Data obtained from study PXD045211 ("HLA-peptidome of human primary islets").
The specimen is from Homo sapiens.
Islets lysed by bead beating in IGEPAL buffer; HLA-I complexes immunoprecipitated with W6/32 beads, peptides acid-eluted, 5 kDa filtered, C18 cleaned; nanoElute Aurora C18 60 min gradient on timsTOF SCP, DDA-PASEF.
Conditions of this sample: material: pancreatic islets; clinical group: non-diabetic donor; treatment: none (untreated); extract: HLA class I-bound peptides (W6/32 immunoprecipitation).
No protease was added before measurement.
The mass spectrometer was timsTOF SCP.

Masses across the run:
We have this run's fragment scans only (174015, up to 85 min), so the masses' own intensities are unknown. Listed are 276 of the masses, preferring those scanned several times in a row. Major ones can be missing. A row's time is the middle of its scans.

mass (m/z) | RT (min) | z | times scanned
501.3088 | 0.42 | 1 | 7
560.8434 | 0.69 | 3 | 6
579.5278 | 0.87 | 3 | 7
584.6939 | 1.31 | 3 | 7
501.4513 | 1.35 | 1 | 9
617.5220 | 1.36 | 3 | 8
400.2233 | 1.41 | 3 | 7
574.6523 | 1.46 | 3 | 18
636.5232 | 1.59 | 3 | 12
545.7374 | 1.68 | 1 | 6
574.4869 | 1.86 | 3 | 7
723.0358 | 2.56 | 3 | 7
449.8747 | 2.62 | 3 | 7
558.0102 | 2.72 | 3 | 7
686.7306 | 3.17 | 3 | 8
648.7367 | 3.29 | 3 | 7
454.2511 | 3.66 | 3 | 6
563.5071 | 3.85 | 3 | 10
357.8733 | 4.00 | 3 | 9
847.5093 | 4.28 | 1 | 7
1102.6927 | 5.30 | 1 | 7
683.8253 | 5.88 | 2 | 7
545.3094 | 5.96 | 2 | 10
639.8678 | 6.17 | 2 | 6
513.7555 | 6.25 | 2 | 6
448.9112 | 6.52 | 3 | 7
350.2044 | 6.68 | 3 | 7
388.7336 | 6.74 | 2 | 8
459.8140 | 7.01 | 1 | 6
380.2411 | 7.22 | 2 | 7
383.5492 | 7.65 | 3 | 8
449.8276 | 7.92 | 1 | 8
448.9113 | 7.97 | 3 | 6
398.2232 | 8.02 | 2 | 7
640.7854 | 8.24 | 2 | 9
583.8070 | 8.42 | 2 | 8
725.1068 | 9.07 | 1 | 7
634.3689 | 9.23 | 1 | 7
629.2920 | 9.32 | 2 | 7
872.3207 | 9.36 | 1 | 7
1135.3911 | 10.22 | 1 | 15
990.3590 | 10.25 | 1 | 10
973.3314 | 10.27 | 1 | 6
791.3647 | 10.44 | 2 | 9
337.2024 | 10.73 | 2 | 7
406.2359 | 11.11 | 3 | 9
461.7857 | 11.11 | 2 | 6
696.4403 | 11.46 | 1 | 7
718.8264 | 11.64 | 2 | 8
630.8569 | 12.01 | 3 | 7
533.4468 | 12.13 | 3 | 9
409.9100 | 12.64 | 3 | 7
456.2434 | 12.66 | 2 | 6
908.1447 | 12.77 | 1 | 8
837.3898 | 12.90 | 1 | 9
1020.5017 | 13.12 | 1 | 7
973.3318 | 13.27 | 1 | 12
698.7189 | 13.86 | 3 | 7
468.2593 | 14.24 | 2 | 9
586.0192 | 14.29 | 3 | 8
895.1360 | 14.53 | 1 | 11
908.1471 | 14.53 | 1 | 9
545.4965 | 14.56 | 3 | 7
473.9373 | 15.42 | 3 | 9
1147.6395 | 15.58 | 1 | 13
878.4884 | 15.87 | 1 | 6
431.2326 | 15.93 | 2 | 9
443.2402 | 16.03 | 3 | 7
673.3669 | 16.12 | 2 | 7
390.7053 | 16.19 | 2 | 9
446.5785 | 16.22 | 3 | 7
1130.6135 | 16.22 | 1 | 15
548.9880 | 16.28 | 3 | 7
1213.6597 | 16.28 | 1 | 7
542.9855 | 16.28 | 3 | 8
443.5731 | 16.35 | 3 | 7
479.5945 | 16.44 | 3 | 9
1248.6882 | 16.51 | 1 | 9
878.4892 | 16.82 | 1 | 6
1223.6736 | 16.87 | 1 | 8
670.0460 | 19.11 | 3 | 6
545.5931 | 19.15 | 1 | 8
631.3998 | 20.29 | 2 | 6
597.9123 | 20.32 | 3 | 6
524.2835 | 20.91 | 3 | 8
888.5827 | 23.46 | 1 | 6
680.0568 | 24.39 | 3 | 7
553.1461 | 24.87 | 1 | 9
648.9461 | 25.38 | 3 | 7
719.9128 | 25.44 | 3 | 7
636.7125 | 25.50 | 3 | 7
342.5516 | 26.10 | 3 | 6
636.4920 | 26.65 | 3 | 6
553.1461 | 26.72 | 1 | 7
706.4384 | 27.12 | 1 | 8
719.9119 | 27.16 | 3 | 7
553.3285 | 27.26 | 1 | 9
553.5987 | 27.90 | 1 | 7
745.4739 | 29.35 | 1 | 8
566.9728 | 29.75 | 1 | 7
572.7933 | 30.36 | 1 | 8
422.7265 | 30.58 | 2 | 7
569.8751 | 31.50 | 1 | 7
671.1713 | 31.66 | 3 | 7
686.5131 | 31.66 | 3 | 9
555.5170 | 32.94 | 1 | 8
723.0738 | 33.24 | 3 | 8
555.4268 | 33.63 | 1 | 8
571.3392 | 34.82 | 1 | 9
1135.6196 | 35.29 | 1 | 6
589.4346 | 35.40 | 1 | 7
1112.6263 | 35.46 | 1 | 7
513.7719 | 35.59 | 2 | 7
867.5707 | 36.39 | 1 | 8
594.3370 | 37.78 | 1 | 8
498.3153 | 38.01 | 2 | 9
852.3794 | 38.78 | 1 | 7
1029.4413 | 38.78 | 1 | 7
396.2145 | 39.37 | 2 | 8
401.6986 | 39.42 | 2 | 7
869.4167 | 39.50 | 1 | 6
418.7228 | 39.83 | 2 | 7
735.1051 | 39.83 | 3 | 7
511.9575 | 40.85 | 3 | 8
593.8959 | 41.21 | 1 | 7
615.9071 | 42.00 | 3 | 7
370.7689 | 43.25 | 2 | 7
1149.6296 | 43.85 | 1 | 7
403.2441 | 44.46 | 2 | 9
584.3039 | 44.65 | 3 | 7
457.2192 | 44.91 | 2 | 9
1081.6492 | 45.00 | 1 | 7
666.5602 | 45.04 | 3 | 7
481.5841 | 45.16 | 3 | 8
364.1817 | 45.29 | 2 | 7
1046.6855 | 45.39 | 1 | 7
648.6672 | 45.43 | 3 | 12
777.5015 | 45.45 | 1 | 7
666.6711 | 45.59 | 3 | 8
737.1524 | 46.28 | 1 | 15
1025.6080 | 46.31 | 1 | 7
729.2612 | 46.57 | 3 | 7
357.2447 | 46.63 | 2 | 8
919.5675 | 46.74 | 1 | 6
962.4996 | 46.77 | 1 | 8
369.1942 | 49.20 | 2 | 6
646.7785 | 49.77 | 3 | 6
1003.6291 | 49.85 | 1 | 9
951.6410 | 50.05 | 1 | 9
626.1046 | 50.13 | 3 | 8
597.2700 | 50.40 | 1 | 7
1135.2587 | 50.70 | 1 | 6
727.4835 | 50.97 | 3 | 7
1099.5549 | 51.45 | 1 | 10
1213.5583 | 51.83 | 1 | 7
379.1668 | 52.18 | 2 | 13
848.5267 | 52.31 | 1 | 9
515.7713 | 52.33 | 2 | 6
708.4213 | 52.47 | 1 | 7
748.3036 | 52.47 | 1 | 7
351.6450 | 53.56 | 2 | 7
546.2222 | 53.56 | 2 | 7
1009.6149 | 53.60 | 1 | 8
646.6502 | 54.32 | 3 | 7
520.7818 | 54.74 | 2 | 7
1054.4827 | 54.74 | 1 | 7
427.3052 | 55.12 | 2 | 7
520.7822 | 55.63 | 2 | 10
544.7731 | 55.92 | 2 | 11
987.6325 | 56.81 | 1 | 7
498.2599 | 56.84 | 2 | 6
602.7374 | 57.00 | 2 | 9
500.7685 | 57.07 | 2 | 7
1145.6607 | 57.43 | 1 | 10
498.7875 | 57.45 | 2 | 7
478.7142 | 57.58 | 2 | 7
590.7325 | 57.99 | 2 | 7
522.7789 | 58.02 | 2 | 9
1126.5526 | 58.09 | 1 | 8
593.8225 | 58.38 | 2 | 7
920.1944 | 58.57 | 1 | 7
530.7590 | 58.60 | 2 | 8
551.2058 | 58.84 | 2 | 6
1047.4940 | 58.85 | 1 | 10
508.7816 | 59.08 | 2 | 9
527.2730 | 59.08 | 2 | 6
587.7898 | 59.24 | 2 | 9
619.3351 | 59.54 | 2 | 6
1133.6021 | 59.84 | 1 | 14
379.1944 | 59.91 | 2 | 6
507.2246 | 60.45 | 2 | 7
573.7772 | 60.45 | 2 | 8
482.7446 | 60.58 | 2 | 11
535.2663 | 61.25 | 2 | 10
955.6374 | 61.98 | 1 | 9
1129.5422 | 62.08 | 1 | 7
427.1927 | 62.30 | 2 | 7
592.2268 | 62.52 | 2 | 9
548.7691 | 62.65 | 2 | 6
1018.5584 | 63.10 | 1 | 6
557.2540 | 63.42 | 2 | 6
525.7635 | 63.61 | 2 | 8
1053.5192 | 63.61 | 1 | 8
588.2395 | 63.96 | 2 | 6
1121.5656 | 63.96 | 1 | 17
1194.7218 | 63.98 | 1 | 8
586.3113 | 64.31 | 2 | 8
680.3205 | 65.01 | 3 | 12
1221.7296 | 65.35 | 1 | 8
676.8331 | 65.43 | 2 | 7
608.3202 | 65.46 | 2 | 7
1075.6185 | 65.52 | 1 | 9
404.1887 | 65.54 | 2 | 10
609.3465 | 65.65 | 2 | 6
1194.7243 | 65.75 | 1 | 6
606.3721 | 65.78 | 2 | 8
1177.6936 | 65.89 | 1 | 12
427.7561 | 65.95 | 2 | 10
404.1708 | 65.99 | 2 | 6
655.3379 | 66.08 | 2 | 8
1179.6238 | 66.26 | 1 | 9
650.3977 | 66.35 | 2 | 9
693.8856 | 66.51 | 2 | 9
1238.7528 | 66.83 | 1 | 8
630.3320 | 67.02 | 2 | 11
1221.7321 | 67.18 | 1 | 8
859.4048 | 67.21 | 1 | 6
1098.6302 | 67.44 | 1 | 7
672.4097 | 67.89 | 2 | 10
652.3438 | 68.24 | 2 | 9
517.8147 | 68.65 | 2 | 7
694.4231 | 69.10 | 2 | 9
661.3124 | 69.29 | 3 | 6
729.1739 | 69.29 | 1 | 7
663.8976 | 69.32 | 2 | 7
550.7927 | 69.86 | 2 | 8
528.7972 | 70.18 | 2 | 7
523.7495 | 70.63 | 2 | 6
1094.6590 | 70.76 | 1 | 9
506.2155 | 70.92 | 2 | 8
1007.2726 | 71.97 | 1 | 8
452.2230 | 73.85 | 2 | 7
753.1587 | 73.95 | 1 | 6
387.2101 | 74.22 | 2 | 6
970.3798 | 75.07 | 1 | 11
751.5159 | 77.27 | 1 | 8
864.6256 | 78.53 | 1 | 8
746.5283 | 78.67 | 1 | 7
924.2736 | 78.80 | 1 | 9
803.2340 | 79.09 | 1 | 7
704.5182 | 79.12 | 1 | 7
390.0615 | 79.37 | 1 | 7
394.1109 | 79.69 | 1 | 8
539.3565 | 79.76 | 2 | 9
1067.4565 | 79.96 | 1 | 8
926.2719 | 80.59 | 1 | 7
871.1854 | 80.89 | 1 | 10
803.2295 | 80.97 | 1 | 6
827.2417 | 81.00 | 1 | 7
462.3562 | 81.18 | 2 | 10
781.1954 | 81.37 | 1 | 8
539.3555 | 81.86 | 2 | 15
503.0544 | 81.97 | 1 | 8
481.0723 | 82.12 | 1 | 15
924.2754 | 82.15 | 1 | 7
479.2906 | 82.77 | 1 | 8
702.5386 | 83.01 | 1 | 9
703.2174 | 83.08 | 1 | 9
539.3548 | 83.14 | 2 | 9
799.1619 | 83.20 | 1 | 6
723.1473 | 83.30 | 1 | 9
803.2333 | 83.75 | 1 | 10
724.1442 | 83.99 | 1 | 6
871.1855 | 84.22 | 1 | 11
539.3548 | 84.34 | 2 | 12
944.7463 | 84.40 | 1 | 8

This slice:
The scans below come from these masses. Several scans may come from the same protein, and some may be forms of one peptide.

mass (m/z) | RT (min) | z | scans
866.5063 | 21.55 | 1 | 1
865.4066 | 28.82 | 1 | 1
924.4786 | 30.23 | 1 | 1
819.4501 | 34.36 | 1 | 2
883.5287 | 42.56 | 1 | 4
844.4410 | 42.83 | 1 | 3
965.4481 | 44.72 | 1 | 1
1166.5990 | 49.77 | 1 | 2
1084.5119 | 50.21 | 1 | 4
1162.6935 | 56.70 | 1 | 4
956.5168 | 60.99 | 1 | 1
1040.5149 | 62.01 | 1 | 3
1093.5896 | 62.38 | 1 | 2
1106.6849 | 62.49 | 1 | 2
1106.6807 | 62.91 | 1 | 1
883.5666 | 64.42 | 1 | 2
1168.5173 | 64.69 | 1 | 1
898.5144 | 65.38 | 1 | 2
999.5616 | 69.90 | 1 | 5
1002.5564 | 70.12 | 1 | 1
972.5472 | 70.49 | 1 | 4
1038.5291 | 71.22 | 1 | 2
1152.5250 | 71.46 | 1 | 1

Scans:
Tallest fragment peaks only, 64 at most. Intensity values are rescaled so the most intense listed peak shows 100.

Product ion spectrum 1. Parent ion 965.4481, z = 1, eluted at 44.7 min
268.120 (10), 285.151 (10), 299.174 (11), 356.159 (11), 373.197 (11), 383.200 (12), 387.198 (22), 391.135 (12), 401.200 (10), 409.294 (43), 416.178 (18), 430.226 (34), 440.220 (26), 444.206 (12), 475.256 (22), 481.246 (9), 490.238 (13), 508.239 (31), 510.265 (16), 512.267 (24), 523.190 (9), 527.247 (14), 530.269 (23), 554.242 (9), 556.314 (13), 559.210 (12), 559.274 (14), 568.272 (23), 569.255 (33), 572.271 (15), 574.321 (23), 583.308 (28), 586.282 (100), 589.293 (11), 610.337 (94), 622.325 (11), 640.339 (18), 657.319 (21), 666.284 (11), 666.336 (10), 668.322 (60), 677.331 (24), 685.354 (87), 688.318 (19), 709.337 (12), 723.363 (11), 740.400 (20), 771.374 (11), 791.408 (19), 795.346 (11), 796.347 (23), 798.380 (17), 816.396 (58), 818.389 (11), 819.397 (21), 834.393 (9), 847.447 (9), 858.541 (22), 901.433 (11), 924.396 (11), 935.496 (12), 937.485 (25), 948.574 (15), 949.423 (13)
ID: GLSEAQVMM (confidence 0.95)
Marked peaks:
  299.174 int. AQV
  387.198 b4
  401.200 int. LSEA
  416.178 int. SEAQ
  440.220 b5-H2O
  508.239 y4
  568.272 b6-H2O
  569.255 b6-NH3
  586.282 b6
  668.322 b7-NH3
  685.354 b7
  795.346 y7
  798.380 b8-H2O
  816.396 b8

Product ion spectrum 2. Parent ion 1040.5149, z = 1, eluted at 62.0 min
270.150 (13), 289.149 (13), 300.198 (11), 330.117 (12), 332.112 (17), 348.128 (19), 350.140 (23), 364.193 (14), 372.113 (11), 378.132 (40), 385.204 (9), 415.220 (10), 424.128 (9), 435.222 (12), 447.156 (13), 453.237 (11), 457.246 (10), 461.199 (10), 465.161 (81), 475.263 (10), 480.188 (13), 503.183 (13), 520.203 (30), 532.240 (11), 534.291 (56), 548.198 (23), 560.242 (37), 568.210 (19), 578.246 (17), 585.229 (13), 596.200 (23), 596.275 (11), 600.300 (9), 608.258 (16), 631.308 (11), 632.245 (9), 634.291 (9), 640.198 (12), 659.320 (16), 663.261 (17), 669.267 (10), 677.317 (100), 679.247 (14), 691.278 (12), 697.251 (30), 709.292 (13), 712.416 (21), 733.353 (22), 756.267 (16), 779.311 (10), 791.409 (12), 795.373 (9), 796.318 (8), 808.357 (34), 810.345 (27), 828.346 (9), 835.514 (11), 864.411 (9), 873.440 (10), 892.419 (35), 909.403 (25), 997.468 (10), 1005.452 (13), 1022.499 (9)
ID: VISDFDMTL (confidence 0.98)
Marked peaks:
  330.117 int. DMT-H2O
  348.128 int. DMT
  364.193 y3
  378.132 int. DFD
  415.220 b4
  677.317 b6
  808.357 b7
  828.346 y7
  909.403 b8
  1022.499 precursor-H2O
Probable co-eluting peptide: DFSDIMVTI/1 at m/z 1040.50, with b3 350.140, b4 465.161, b5 578.246, b6 709.292

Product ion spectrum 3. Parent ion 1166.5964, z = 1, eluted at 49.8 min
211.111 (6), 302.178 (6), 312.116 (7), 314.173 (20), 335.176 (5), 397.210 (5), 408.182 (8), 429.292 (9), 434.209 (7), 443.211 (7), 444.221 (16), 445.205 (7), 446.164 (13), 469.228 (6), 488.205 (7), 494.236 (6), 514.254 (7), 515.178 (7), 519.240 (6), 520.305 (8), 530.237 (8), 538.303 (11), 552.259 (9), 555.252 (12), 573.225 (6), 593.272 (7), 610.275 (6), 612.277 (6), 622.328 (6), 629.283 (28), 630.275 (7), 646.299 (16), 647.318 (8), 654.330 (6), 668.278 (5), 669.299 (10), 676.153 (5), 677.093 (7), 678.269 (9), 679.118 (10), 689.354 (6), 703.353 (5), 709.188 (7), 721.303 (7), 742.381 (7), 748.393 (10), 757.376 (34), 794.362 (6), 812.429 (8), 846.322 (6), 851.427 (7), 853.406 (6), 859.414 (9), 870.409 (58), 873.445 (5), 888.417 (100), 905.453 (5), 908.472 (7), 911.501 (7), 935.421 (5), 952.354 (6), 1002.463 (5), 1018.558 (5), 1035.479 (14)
ID: ALEEADKMFL (confidence 0.99)
Marked peaks:
  314.173 b3
  443.211 b4
  514.254 b5
  520.305 y4-H2O
  538.303 y4
  629.283 b6
  757.376 b7
  853.406 y7
  870.409 b8-H2O
  888.417 b8
  1035.479 b9

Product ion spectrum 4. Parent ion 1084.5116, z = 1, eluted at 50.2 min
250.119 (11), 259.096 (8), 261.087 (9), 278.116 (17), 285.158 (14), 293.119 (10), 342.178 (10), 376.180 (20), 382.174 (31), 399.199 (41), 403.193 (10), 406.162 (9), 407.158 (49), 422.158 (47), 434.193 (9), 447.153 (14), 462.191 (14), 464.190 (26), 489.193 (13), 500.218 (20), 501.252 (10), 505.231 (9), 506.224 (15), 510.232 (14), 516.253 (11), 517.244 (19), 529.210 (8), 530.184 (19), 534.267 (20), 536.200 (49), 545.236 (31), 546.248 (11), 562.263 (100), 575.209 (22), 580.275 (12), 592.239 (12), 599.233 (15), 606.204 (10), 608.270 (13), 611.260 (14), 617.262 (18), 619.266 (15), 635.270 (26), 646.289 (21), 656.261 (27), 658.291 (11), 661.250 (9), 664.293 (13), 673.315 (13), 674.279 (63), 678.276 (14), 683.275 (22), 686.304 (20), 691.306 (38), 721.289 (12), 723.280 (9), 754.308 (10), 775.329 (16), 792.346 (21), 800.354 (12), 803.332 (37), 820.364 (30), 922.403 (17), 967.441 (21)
ID: GQVNYEEFV (confidence 0.99)
Marked peaks:
  285.158 b3
  342.178 int. QVN
  382.174 b4-NH3
  399.199 b4
  406.162 int. EEF
  407.158 int. NYE
  422.158 int. YEE
  505.231 y4-H2O
  506.224 int. VNYE
  534.267 a5
  536.200 int. NYEE
  545.236 b5-NH3
  546.248 b5-NH3 13C
  562.263 b5
  674.279 b6-NH3
  686.304 y5
  691.306 b6
  792.346 a7
  800.354 y6
  803.332 b7-NH3
  820.364 b7
  967.441 b8

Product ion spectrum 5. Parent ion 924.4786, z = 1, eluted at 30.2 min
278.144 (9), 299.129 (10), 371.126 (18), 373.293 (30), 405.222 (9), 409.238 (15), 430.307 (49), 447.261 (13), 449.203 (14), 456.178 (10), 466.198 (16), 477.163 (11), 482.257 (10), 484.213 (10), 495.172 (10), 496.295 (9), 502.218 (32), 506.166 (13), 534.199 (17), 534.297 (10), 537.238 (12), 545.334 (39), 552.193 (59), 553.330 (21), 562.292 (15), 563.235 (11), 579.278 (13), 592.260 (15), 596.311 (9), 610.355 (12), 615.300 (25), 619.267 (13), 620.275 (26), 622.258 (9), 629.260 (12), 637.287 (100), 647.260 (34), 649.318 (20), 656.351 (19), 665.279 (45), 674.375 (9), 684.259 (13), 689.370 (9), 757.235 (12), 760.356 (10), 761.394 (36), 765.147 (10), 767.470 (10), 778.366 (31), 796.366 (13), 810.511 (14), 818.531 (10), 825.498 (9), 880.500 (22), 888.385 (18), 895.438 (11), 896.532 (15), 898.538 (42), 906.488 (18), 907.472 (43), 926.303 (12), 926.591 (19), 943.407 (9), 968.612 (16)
ID: YSEDGLLK (confidence 0.99)
Marked peaks:
  373.293 y3
  430.307 y4
  477.163 b4-H2O
  495.172 b4
  534.199 b5-H2O
  545.334 y5
  552.193 b5
  637.287 a6
  647.260 b6-H2O
  656.351 y6-H2O
  665.279 b6
  674.375 y6
  760.356 b7-H2O
  761.394 y7
  778.366 b7
  906.488 precursor-H2O
  907.472 precursor-NH3

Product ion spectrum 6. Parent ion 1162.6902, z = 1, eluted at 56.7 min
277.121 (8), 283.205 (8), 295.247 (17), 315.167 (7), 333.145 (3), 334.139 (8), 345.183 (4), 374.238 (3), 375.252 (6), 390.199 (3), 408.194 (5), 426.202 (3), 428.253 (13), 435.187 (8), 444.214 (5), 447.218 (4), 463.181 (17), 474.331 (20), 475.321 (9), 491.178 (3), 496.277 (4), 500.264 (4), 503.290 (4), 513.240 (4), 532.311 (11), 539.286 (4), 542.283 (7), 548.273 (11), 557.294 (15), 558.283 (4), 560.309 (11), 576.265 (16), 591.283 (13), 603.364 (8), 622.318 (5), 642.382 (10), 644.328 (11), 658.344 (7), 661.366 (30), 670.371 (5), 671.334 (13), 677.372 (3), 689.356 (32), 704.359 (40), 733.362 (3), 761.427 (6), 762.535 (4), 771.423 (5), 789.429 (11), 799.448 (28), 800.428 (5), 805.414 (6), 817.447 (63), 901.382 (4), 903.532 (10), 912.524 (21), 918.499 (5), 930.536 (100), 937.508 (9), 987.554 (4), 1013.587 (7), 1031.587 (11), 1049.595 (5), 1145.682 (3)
ID: LLFEGEKITI (confidence 0.99)
Marked peaks:
  277.121 int. FE
  315.167 int. GEK
  334.139 int. FEG
  374.238 b3
  390.199 int. LFE
  428.253 int. GEKI
  444.214 int. EGEK
  463.181 int. FEGE
  474.331 y4
  503.290 b4
  532.311 a5
  560.309 b5
  603.364 y5
  642.382 y6-H2O
  661.366 a6
  671.334 b6-H2O
  689.356 b6
  771.423 y7-H2O
  789.429 y7
  799.448 b7-H2O
  800.428 b7-NH3
  817.447 b7
  912.524 b8-H2O
  918.499 y8-H2O
  930.536 b8
  1013.587 b9-H2O
  1031.587 b9
  1049.595 y9

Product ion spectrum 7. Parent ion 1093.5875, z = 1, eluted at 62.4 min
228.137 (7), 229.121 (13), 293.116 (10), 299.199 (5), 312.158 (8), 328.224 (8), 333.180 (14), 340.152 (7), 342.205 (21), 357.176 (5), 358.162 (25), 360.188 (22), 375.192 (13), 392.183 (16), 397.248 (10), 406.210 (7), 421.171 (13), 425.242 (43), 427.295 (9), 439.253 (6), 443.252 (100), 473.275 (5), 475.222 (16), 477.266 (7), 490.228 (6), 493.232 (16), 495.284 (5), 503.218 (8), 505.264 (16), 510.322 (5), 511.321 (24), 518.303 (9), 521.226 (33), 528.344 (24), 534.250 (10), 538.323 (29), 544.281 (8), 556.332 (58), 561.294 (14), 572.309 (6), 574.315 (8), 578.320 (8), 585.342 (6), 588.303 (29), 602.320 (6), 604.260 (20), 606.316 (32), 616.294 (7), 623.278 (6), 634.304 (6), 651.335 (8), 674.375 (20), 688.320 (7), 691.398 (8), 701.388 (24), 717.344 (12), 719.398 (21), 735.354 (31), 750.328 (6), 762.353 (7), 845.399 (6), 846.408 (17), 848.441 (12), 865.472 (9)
ID: TLIDLYEQV (confidence 0.99)
Marked peaks:
  228.137 y2-H2O
  328.224 b3
  342.205 int. LID
  357.176 y3-H2O
  375.192 y3
  392.183 int. DLY
  421.171 int. YEQ
  425.242 b4-H2O
  443.252 b4
  505.264 int. IDLY
  521.226 y4-NH3
  528.344 a5
  534.250 int. LYEQ
  538.323 b5-H2O
  556.332 b5
  634.304 y5-NH3
  651.335 y5
  691.398 a6
  701.388 b6-H2O
  719.398 b6
  848.441 b7

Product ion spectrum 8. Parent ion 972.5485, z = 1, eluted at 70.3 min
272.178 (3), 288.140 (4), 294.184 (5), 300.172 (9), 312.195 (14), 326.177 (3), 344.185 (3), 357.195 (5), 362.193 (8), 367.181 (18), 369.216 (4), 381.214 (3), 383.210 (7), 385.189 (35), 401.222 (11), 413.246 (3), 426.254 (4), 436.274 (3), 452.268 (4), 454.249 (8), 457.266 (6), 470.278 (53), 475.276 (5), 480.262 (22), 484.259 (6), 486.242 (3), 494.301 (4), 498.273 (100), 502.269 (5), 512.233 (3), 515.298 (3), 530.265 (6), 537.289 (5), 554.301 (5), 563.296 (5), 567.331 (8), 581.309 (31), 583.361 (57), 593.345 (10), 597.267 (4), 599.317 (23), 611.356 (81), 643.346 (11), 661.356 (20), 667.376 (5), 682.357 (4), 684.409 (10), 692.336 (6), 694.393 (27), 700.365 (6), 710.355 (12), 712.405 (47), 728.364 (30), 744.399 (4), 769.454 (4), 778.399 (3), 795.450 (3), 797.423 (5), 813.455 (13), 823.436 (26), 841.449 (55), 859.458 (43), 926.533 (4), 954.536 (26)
ID: IPTWLTEL (confidence 0.99)
Marked peaks:
  272.178 int. WL-CO
  288.140 int. TW
  300.172 int. WL
  312.195 b3
  344.185 y3-H2O
  362.193 y3
  367.181 int. PTW-H2O
  383.210 int. TWL-H2O
  385.189 int. PTW
  401.222 int. TWL
  457.266 y4-H2O
  470.278 a4
  475.276 y4
  480.262 b4-H2O
  498.273 b4
  502.269 int. TWLT
  530.265 int. WLTE
  583.361 a5
  593.345 b5-H2O
  599.317 int. PTWLT
  611.356 b5
  643.346 y5-H2O
  661.356 y5
  684.409 a6
  694.393 b6-H2O
  712.405 b6
  728.364 int. PTWLTE
  744.399 y6-H2O
  813.455 a7
  823.436 b7-H2O
  841.449 b7
  859.458 y7
  954.536 precursor-H2O

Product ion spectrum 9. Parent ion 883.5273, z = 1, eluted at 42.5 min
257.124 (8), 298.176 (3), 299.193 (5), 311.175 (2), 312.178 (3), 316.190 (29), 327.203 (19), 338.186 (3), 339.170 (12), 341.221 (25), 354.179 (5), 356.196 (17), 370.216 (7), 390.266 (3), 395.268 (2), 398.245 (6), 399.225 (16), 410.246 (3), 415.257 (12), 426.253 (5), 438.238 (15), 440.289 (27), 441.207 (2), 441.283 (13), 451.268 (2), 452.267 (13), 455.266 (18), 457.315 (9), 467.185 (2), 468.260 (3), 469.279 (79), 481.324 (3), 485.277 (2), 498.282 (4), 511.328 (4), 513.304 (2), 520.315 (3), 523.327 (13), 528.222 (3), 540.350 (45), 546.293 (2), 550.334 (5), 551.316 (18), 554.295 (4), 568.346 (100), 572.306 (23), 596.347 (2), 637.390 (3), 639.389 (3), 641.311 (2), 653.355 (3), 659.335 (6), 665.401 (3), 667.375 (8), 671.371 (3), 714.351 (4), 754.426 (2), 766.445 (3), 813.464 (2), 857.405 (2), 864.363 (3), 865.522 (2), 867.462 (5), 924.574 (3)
ID: VLQGAVPTV (confidence 0.99)
Marked peaks:
  257.124 int. QGA
  298.176 y3-H2O
  316.190 y3
  341.221 b3
  356.196 int. QGAV
  370.216 int. LQGA
  398.245 b4
  415.257 y4
  441.283 a5
  451.268 b5-H2O
  469.279 b5
  540.350 a6
  550.334 b6-H2O
  551.316 b6-NH3
  568.346 b6
  653.355 y7-H2O
  665.401 b7
  671.371 y7
  766.445 b8
  865.522 precursor-H2O

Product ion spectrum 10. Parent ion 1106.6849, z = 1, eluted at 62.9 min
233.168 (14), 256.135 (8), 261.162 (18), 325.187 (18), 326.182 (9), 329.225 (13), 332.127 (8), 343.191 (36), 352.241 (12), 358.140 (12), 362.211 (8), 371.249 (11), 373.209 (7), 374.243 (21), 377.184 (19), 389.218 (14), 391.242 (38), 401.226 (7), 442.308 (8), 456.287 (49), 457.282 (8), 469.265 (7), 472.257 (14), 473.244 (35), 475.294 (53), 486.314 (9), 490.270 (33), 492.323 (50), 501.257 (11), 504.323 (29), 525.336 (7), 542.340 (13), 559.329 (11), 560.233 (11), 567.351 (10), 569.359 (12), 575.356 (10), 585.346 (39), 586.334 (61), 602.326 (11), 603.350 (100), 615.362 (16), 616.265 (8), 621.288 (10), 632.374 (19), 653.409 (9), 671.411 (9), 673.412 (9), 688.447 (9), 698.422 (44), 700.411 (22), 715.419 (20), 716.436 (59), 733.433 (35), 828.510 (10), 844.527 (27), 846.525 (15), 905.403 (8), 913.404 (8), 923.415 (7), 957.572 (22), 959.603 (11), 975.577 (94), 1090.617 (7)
ID: FLITQLKML (confidence 0.99)
Marked peaks:
  233.168 a2
  261.162 b2
  374.243 b3
  391.242 y3
  456.287 int. LITQ
  457.282 b4-H2O
  475.294 b4
  486.314 y4-H2O
  504.323 y4
  575.356 a5
  585.346 b5-H2O
  586.334 b5-NH3
  603.350 b5
  615.362 y5-NH3
  632.374 y5
  688.447 a6
  698.422 b6-H2O
  715.419 y6-H2O
  716.436 b6
  733.433 y6
  828.510 y7-H2O
  844.527 b7
  846.525 y7
  957.572 b8-H2O
  959.603 y8
  975.577 b8

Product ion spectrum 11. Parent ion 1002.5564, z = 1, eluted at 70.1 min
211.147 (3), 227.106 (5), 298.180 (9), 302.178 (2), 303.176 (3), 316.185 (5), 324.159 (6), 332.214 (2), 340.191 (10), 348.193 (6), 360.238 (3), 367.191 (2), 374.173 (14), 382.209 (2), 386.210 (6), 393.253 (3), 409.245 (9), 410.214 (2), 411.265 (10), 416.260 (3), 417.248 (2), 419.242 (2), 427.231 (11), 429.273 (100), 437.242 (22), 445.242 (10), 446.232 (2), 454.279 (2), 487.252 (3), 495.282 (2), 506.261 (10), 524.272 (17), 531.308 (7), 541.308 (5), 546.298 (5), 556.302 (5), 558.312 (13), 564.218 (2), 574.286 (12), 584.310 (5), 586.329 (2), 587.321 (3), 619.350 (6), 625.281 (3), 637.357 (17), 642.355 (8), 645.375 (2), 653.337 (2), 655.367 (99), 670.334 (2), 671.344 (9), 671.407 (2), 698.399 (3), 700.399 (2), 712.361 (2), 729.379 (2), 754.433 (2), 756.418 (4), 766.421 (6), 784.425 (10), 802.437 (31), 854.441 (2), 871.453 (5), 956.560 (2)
ID: SLFPEPLSI (confidence 0.99)
Marked peaks:
  211.147 int. PL
  227.106 int. PE
  298.180 int. PLS
  324.159 int. PEP
  332.214 y3
  340.191 int. EPL
  348.193 b3
  374.173 int. FPE
  411.265 y4-H2O
  417.248 a4
  427.231 b4-H2O
  429.273 y4
  437.242 int. PEPL
  445.242 b4
  487.252 int. LFPE
  524.272 int. PEPLS
  546.298 a5
  558.312 y5
  574.286 b5
  637.357 y6-H2O
  653.337 b6-H2O
  655.367 y6
  671.344 b6
  766.421 b7-H2O
  784.425 b7
  802.437 y7
  871.453 b8

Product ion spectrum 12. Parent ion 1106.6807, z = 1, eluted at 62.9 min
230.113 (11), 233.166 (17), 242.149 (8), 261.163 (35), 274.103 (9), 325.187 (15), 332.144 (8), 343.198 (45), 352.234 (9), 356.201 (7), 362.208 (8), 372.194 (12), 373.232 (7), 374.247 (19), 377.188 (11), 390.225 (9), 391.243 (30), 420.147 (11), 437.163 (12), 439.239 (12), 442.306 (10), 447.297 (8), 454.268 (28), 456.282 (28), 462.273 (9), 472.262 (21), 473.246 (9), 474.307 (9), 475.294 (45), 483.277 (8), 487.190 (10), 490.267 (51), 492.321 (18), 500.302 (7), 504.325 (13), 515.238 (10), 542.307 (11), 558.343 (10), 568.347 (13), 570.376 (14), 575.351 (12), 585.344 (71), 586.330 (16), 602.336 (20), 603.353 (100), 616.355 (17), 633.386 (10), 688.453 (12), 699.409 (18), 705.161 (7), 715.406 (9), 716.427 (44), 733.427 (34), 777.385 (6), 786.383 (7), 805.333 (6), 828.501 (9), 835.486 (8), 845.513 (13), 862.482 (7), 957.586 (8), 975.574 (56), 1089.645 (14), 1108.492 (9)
The same precursor as scan 10 and at about the same time. The peaks in common include that scan's b3, b4, b5, b6, b8, y3, y4 and y6.
ID: FLITQLKML (confidence 0.99)
Marked peaks:
  230.113 int. TQ
  233.166 a2
  242.149 int. QL
  261.163 b2
  325.187 int. ITQ-H2O
  343.198 int. ITQ
  373.232 y3-H2O
  374.247 b3
  391.243 y3
  447.297 a4
  456.282 int. LITQ
  475.294 b4
  504.325 y4
  575.351 a5
  585.344 b5-H2O
  586.330 b5-NH3
  603.353 b5
  688.453 a6
  699.409 b6-NH3
  715.406 y6-H2O
  716.427 b6
  733.427 y6
  828.501 y7-H2O
  975.574 b8
  1089.645 precursor-NH3

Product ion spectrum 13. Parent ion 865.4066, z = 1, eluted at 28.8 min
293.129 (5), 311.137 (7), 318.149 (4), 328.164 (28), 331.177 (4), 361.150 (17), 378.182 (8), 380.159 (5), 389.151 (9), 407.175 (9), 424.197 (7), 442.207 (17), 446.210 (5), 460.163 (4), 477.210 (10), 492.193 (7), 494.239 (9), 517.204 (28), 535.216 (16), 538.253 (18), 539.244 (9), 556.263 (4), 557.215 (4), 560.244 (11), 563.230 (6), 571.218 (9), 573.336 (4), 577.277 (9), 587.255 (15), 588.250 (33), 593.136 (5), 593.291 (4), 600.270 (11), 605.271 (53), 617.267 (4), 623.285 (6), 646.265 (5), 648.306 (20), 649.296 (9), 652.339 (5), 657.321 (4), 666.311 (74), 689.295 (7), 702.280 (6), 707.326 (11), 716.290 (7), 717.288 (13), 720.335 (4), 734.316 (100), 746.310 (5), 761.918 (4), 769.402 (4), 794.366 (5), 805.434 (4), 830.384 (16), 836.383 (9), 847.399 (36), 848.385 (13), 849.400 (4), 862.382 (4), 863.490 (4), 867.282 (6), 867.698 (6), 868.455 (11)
ID: AQQGGYEI (confidence 0.99)
Marked peaks:
  328.164 b3
  442.207 b5
  538.253 y5
  577.277 a6
  587.255 b6-H2O
  588.250 b6-NH3
  605.271 b6
  648.306 y6-H2O
  649.296 y6-NH3
  666.311 y6
  717.288 b7-NH3
  734.316 b7
  794.366 y7
  847.399 precursor-H2O
  848.385 precursor-NH3
  849.400 precursor-NH3 13C

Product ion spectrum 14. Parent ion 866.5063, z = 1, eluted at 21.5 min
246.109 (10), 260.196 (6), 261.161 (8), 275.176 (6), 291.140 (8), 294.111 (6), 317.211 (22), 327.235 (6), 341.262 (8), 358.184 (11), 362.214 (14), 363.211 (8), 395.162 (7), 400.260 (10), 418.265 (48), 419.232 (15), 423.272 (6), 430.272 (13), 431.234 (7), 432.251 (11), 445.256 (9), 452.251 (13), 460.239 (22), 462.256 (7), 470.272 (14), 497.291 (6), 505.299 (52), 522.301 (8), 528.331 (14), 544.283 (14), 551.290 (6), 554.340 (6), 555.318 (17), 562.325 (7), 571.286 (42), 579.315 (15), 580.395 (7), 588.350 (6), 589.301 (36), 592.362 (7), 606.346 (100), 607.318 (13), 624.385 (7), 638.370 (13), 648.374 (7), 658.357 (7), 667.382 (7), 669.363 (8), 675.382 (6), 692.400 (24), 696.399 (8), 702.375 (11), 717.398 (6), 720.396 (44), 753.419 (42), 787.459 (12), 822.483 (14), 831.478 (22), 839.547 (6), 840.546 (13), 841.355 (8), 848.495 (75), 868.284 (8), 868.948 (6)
ID: LFTSTGLK (confidence 0.99)
Marked peaks:
  246.109 int. STG
  260.196 y2
  261.161 b2
  317.211 y3
  362.214 b3
  363.211 b3 13C
  400.260 y4-H2O
  418.265 y4
  431.234 b4-H2O
  505.299 y5
  579.315 a6
  588.350 y6-H2O
  589.301 b6-H2O
  606.346 y6
  607.318 b6
  692.400 a7
  702.375 b7-H2O
  720.396 b7
  753.419 y7
  848.495 precursor-H2O

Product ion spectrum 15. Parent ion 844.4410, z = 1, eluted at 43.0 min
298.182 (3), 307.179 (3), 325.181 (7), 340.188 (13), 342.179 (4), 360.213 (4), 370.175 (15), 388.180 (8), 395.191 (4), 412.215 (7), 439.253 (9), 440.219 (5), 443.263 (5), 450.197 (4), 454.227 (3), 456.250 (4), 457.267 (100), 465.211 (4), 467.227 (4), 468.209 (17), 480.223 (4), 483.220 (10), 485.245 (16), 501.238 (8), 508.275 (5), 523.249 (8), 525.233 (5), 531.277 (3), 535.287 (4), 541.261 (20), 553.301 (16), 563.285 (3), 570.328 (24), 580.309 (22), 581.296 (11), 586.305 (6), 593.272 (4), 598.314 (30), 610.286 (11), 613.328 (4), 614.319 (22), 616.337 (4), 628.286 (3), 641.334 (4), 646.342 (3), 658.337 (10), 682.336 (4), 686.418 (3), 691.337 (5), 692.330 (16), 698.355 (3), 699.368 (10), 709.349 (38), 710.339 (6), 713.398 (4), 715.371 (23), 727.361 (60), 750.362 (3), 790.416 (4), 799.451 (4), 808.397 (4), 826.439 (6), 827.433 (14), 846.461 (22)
ID: SVSNPLEV (confidence 0.95)
Marked peaks:
  325.181 int. NPL
  340.188 int. PLE
  360.213 y3
  370.175 b4-H2O
  388.180 b4
  412.215 int. SNPL
  439.253 y4-H2O
  454.227 int. NPLE
  457.267 y4
  467.227 b5-H2O
  468.209 b5-NH3
  485.245 b5
  553.301 y5-H2O
  570.328 a6
  580.309 b6-H2O
  581.296 b6-NH3
  598.314 b6
  658.337 y6
  699.368 a7
  709.349 b7-H2O
  710.339 b7-NH3
  727.361 b7
  826.439 precursor-H2O
  827.433 precursor-NH3

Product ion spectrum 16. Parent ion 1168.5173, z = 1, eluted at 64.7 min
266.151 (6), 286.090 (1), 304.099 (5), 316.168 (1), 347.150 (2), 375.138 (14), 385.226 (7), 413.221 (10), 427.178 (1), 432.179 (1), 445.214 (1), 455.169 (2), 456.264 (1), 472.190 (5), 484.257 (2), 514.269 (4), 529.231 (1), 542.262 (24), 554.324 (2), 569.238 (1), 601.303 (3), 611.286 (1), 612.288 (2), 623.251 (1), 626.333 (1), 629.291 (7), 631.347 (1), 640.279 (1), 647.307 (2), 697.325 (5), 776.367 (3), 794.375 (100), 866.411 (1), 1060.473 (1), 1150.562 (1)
ID: (ac)-M(ox)NAPPAFESF (confidence 0.90)
Marked peaks:
  266.151 int. APP
  304.099 b2
  316.168 int. PAF
  375.138 b3
  413.221 int. PPAF
  445.214 int. PAFE
  472.190 b4
  529.231 y4
  542.262 int. PPAFE
  569.238 b5
  612.288 a6
  623.251 b6-NH3
  629.291 int. PPAFES
  640.279 b6
  697.325 y6
  776.367 y7-H2O
  794.375 y7

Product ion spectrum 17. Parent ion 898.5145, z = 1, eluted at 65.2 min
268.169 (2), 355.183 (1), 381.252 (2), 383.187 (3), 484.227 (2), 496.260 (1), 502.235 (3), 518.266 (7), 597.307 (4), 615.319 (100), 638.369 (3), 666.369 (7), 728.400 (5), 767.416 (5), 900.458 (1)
ID: GLLPPGMTI (confidence 0.99)
Marked peaks:
  381.252 b4
  484.227 int. PPGMT
  518.266 y5
  597.307 y6-H2O
  615.319 y6
  638.369 a7
  666.369 b7
  728.400 y7
  767.416 b8

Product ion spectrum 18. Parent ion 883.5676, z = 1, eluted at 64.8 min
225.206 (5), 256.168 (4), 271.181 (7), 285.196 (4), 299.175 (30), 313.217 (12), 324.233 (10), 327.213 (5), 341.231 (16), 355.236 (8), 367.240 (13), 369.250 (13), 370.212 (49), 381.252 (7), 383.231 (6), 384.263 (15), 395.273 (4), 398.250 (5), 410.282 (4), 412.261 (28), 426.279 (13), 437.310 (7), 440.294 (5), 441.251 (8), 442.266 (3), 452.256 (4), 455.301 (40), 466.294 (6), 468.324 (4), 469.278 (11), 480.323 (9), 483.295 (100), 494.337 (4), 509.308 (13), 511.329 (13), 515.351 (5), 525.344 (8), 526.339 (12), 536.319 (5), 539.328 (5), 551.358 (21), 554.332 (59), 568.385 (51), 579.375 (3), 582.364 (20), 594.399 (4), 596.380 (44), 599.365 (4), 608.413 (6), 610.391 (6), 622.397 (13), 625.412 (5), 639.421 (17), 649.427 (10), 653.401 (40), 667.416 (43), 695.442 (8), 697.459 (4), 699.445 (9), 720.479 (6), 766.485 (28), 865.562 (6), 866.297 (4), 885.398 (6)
ID: ALALGGIAVV (confidence 0.85); else ALGGVLVGVV (confidence 0.15)
Marked peaks, assuming the first:
  256.168 b3
  299.175 int. ALGG
  355.236 int. LALG
  369.250 b4
  426.279 b5
  455.301 a6
  483.295 b6
  568.385 a7
  596.380 b7
  639.421 a8
  667.416 b8
  699.445 y8
  766.485 b9
  865.562 precursor-H2O

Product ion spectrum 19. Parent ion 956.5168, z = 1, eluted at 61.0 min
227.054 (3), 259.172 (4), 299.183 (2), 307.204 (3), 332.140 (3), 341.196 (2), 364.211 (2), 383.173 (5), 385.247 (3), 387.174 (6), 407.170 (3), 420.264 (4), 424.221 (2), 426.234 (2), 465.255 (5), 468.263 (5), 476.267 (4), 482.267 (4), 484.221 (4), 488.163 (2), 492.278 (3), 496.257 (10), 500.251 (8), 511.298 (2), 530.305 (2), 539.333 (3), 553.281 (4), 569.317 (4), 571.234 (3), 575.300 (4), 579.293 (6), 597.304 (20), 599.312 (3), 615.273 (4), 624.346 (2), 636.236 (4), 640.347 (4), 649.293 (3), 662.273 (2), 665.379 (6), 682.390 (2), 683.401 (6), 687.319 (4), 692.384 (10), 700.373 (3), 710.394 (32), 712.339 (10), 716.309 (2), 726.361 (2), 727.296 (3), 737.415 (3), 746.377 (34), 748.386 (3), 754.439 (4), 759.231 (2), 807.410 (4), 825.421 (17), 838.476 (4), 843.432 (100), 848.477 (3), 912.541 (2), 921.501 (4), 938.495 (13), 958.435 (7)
ID: LPPGMTIDL (confidence 0.99)
Marked peaks:
  383.173 int. PPGM
  387.174 int. PGMT
  468.263 a5
  484.221 int. PPGMT
  496.257 b5
  500.251 int. PGMTI
  569.317 a6
  579.293 b6-H2O
  597.304 b6
  682.390 a7
  692.384 b7-H2O
  710.394 b7
  746.377 y7
  807.410 b8-H2O
  825.421 b8
  843.432 y8
  938.495 precursor-H2O

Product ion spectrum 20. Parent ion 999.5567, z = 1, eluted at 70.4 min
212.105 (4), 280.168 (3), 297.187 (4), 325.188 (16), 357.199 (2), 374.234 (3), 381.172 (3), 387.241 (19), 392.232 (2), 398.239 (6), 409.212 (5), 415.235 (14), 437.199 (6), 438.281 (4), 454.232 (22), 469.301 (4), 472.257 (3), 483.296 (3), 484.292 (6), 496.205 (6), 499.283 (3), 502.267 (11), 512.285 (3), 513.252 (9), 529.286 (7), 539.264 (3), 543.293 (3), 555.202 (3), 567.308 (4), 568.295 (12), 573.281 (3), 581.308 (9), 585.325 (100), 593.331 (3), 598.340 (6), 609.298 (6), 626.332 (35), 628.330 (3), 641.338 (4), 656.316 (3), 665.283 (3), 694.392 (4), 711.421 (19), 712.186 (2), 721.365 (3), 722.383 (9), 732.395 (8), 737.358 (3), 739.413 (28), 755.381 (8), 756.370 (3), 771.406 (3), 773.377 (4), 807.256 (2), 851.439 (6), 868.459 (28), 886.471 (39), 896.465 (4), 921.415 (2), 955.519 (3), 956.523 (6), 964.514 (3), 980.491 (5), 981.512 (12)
ID: LPGFPNIEL (confidence 0.99)
Marked peaks:
  212.105 int. PN
  325.188 int. PNI
  374.234 y3
  387.241 a4
  415.235 b4
  454.232 int. PNIE
  472.257 int. FPNI
  484.292 a5
  512.285 b5
  513.252 int. PGFPN
  568.295 y5-NH3
  585.325 y5
  598.340 a6
  609.298 b6-NH3
  626.332 b6
  711.421 a7
  722.383 b7-NH3
  732.395 y6
  739.413 b7
  771.406 y7-H2O
  851.439 b8-NH3
  868.459 b8
  886.471 y8

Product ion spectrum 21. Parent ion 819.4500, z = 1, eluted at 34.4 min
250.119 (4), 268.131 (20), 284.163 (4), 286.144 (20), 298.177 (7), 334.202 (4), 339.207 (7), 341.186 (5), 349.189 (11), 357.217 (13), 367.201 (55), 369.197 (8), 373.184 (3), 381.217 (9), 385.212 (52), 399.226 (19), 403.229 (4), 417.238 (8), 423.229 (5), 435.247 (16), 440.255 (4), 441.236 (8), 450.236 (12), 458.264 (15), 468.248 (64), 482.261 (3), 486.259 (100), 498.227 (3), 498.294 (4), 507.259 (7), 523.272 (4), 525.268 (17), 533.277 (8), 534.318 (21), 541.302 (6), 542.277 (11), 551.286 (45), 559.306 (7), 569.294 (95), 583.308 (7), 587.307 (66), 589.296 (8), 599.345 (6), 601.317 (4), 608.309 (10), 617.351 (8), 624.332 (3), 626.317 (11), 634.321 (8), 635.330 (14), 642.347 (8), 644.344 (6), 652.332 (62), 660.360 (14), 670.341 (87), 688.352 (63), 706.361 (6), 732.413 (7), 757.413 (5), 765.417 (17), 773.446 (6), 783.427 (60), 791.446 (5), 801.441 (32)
ID: SPTVTTTL (confidence 0.99)
Marked peaks:
  286.144 b3
  298.177 int. PTV
  334.202 y3
  357.217 a4
  367.201 b4-H2O
  385.212 b4
  399.226 int. PTVT
  417.238 y4-H2O
  435.247 y4
  458.264 a5
  468.248 b5-H2O
  486.259 b5
  534.318 y5
  559.306 a6
  569.294 b6-H2O
  587.307 b6
  601.317 int. PTVTTT
  617.351 y6-H2O
  660.360 a7
  670.341 b7-H2O
  688.352 b7
  732.413 y7
  801.441 precursor-H2O

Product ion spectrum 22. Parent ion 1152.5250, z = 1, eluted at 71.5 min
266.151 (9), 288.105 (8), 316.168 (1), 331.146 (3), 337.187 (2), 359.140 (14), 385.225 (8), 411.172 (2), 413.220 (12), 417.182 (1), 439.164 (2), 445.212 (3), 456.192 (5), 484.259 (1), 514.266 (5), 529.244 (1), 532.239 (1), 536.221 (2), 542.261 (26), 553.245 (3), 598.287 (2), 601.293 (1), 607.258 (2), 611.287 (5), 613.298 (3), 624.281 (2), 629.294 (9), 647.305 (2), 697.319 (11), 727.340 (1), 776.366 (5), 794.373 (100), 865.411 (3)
Compared with scan 16, this peptide measures about 15.99 Da lighter. Recurring here: that scan's y6 and y7. Shifted by that mass: scan 16's b2 to 288.105, b3 to 359.140, b4 to 456.192, b5 to 553.245, b6 to 624.281.
ID: (ac)-MNAPPAFESF (confidence 0.90)
Marked peaks:
  266.151 int. APP
  288.105 b2
  316.168 int. PAF
  331.146 a3
  337.187 int. APPA
  359.140 b3
  413.220 int. PPAF
  445.212 int. PAFE
  456.192 b4
  532.239 int. PAFES
  536.221 b5-NH3
  542.261 int. PPAFE
  553.245 b5
  607.258 b6-NH3
  624.281 b6
  629.294 int. PPAFES
  697.319 y6
  776.366 y7-H2O
  794.373 y7
  865.411 y8

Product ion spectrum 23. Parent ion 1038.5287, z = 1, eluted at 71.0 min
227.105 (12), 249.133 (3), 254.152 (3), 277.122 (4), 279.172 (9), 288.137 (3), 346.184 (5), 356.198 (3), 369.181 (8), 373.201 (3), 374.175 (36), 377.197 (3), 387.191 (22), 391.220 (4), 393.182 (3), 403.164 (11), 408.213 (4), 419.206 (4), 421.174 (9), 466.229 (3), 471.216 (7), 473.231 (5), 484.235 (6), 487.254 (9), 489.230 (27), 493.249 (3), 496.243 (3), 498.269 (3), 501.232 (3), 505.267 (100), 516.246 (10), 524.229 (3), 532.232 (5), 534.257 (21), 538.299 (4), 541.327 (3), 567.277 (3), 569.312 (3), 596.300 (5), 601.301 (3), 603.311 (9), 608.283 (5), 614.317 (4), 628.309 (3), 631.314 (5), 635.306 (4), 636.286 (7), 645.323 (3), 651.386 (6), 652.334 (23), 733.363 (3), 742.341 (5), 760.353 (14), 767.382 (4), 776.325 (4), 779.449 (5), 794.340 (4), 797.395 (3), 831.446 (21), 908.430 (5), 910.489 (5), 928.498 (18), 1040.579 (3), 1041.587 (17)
ID: GTIDFPEFL (confidence 0.99)
Marked peaks:
  227.105 int. PE
  277.122 int. EF
  279.172 y2
  369.181 b4-H2O
  374.175 int. FPE
  387.191 b4
  408.213 y3
  487.254 y4-H2O
  505.267 y4
  516.246 b5-H2O
  534.257 b5
  603.311 a6
  631.314 b6
  652.334 y5
  742.341 b7-H2O
  760.353 b7

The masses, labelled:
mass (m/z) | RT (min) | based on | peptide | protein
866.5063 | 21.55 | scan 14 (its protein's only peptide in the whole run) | LFTSTGLK | AKAP12 (rests on one peptide)
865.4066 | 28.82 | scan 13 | AQQGGYEI | KLC1 (or a close relative)
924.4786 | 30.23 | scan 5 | YSEDGLLK | SMU1
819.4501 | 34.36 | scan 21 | SPTVTTTL | KLC1
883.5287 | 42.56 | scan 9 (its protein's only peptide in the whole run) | VLQGAVPTV | ZMYM4 (rests on one peptide)
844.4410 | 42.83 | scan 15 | SVSNPLEV | TRIP12
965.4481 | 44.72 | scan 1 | GLSEAQVMM | KLC1
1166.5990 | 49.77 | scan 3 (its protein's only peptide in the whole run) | ALEEADKMFL | EID1 (rests on one peptide)
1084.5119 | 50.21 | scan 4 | GQVNYEEFV | CALM1 (or a close relative)
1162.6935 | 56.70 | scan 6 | LLFEGEKITI | POLR2J3 (or a close relative)
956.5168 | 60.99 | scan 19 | LPPGMTIDL | SMU1
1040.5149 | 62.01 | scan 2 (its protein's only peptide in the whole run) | VISDFDMTL | NT5C3B (rests on one peptide)
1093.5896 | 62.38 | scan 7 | TLIDLYEQV | SMU1
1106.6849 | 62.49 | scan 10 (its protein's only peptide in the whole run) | FLITQLKML | MT-ATP8 (rests on one peptide)
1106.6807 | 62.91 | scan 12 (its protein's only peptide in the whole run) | FLITQLKML | MT-ATP8 (rests on one peptide)
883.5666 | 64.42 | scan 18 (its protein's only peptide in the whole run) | ALALGGIAVV | ARID5B (rests on one peptide)
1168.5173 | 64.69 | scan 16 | (ac)-M(ox)NAPPAFESF | POLR2J3 (or a close relative)
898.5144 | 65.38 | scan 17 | GLLPPGMTI | SMU1
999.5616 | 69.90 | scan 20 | LPGFPNIEL | TRIP12
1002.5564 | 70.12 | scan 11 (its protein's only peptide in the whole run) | SLFPEPLSI | VEPH1 (rests on one peptide)
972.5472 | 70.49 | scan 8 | IPTWLTEL | TRIP12
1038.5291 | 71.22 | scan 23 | GTIDFPEFL | CALM1
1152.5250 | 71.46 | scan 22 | (ac)-MNAPPAFESF | POLR2J3 (or a close relative)

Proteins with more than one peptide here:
- Scans 1, 13 and 21: 3 peptides of Kinesin light chain 1 (KLC1, Q07866). These scans cover residues 82-90, 202-209 and 460-467 of its 573 residues. 1 of the peptides could also come from a close relative.
- Scans 4 and 23: 2 peptides of Calmodulin-1 (CALM1, P0DP23). These scans cover residues 62-70 and 135-143 of its 149 residues. 1 of the peptides could also come from a close relative.
- Scans 5, 7, 17 and 19: 4 peptides of WD40 repeat-containing protein SMU1 (SMU1, Q2TAY7). These scans cover residues 72-80, 176-186 and 502-509 of its 513 residues.
- Scans 6, 16 and 22: 2 peptides of DNA-directed RNA polymerase II subunit RPB11-b2 (POLR2J3, Q9H1A7). These scans cover residues 1-20 of its 115 residues. Each could also come from a close relative.
- Scans 8, 15 and 20: 3 peptides of E3 ubiquitin-protein ligase TRIP12 (TRIP12, Q14669). These scans cover residues 1445-1452, 1527-1534 and 1796-1804 of its 1992 residues.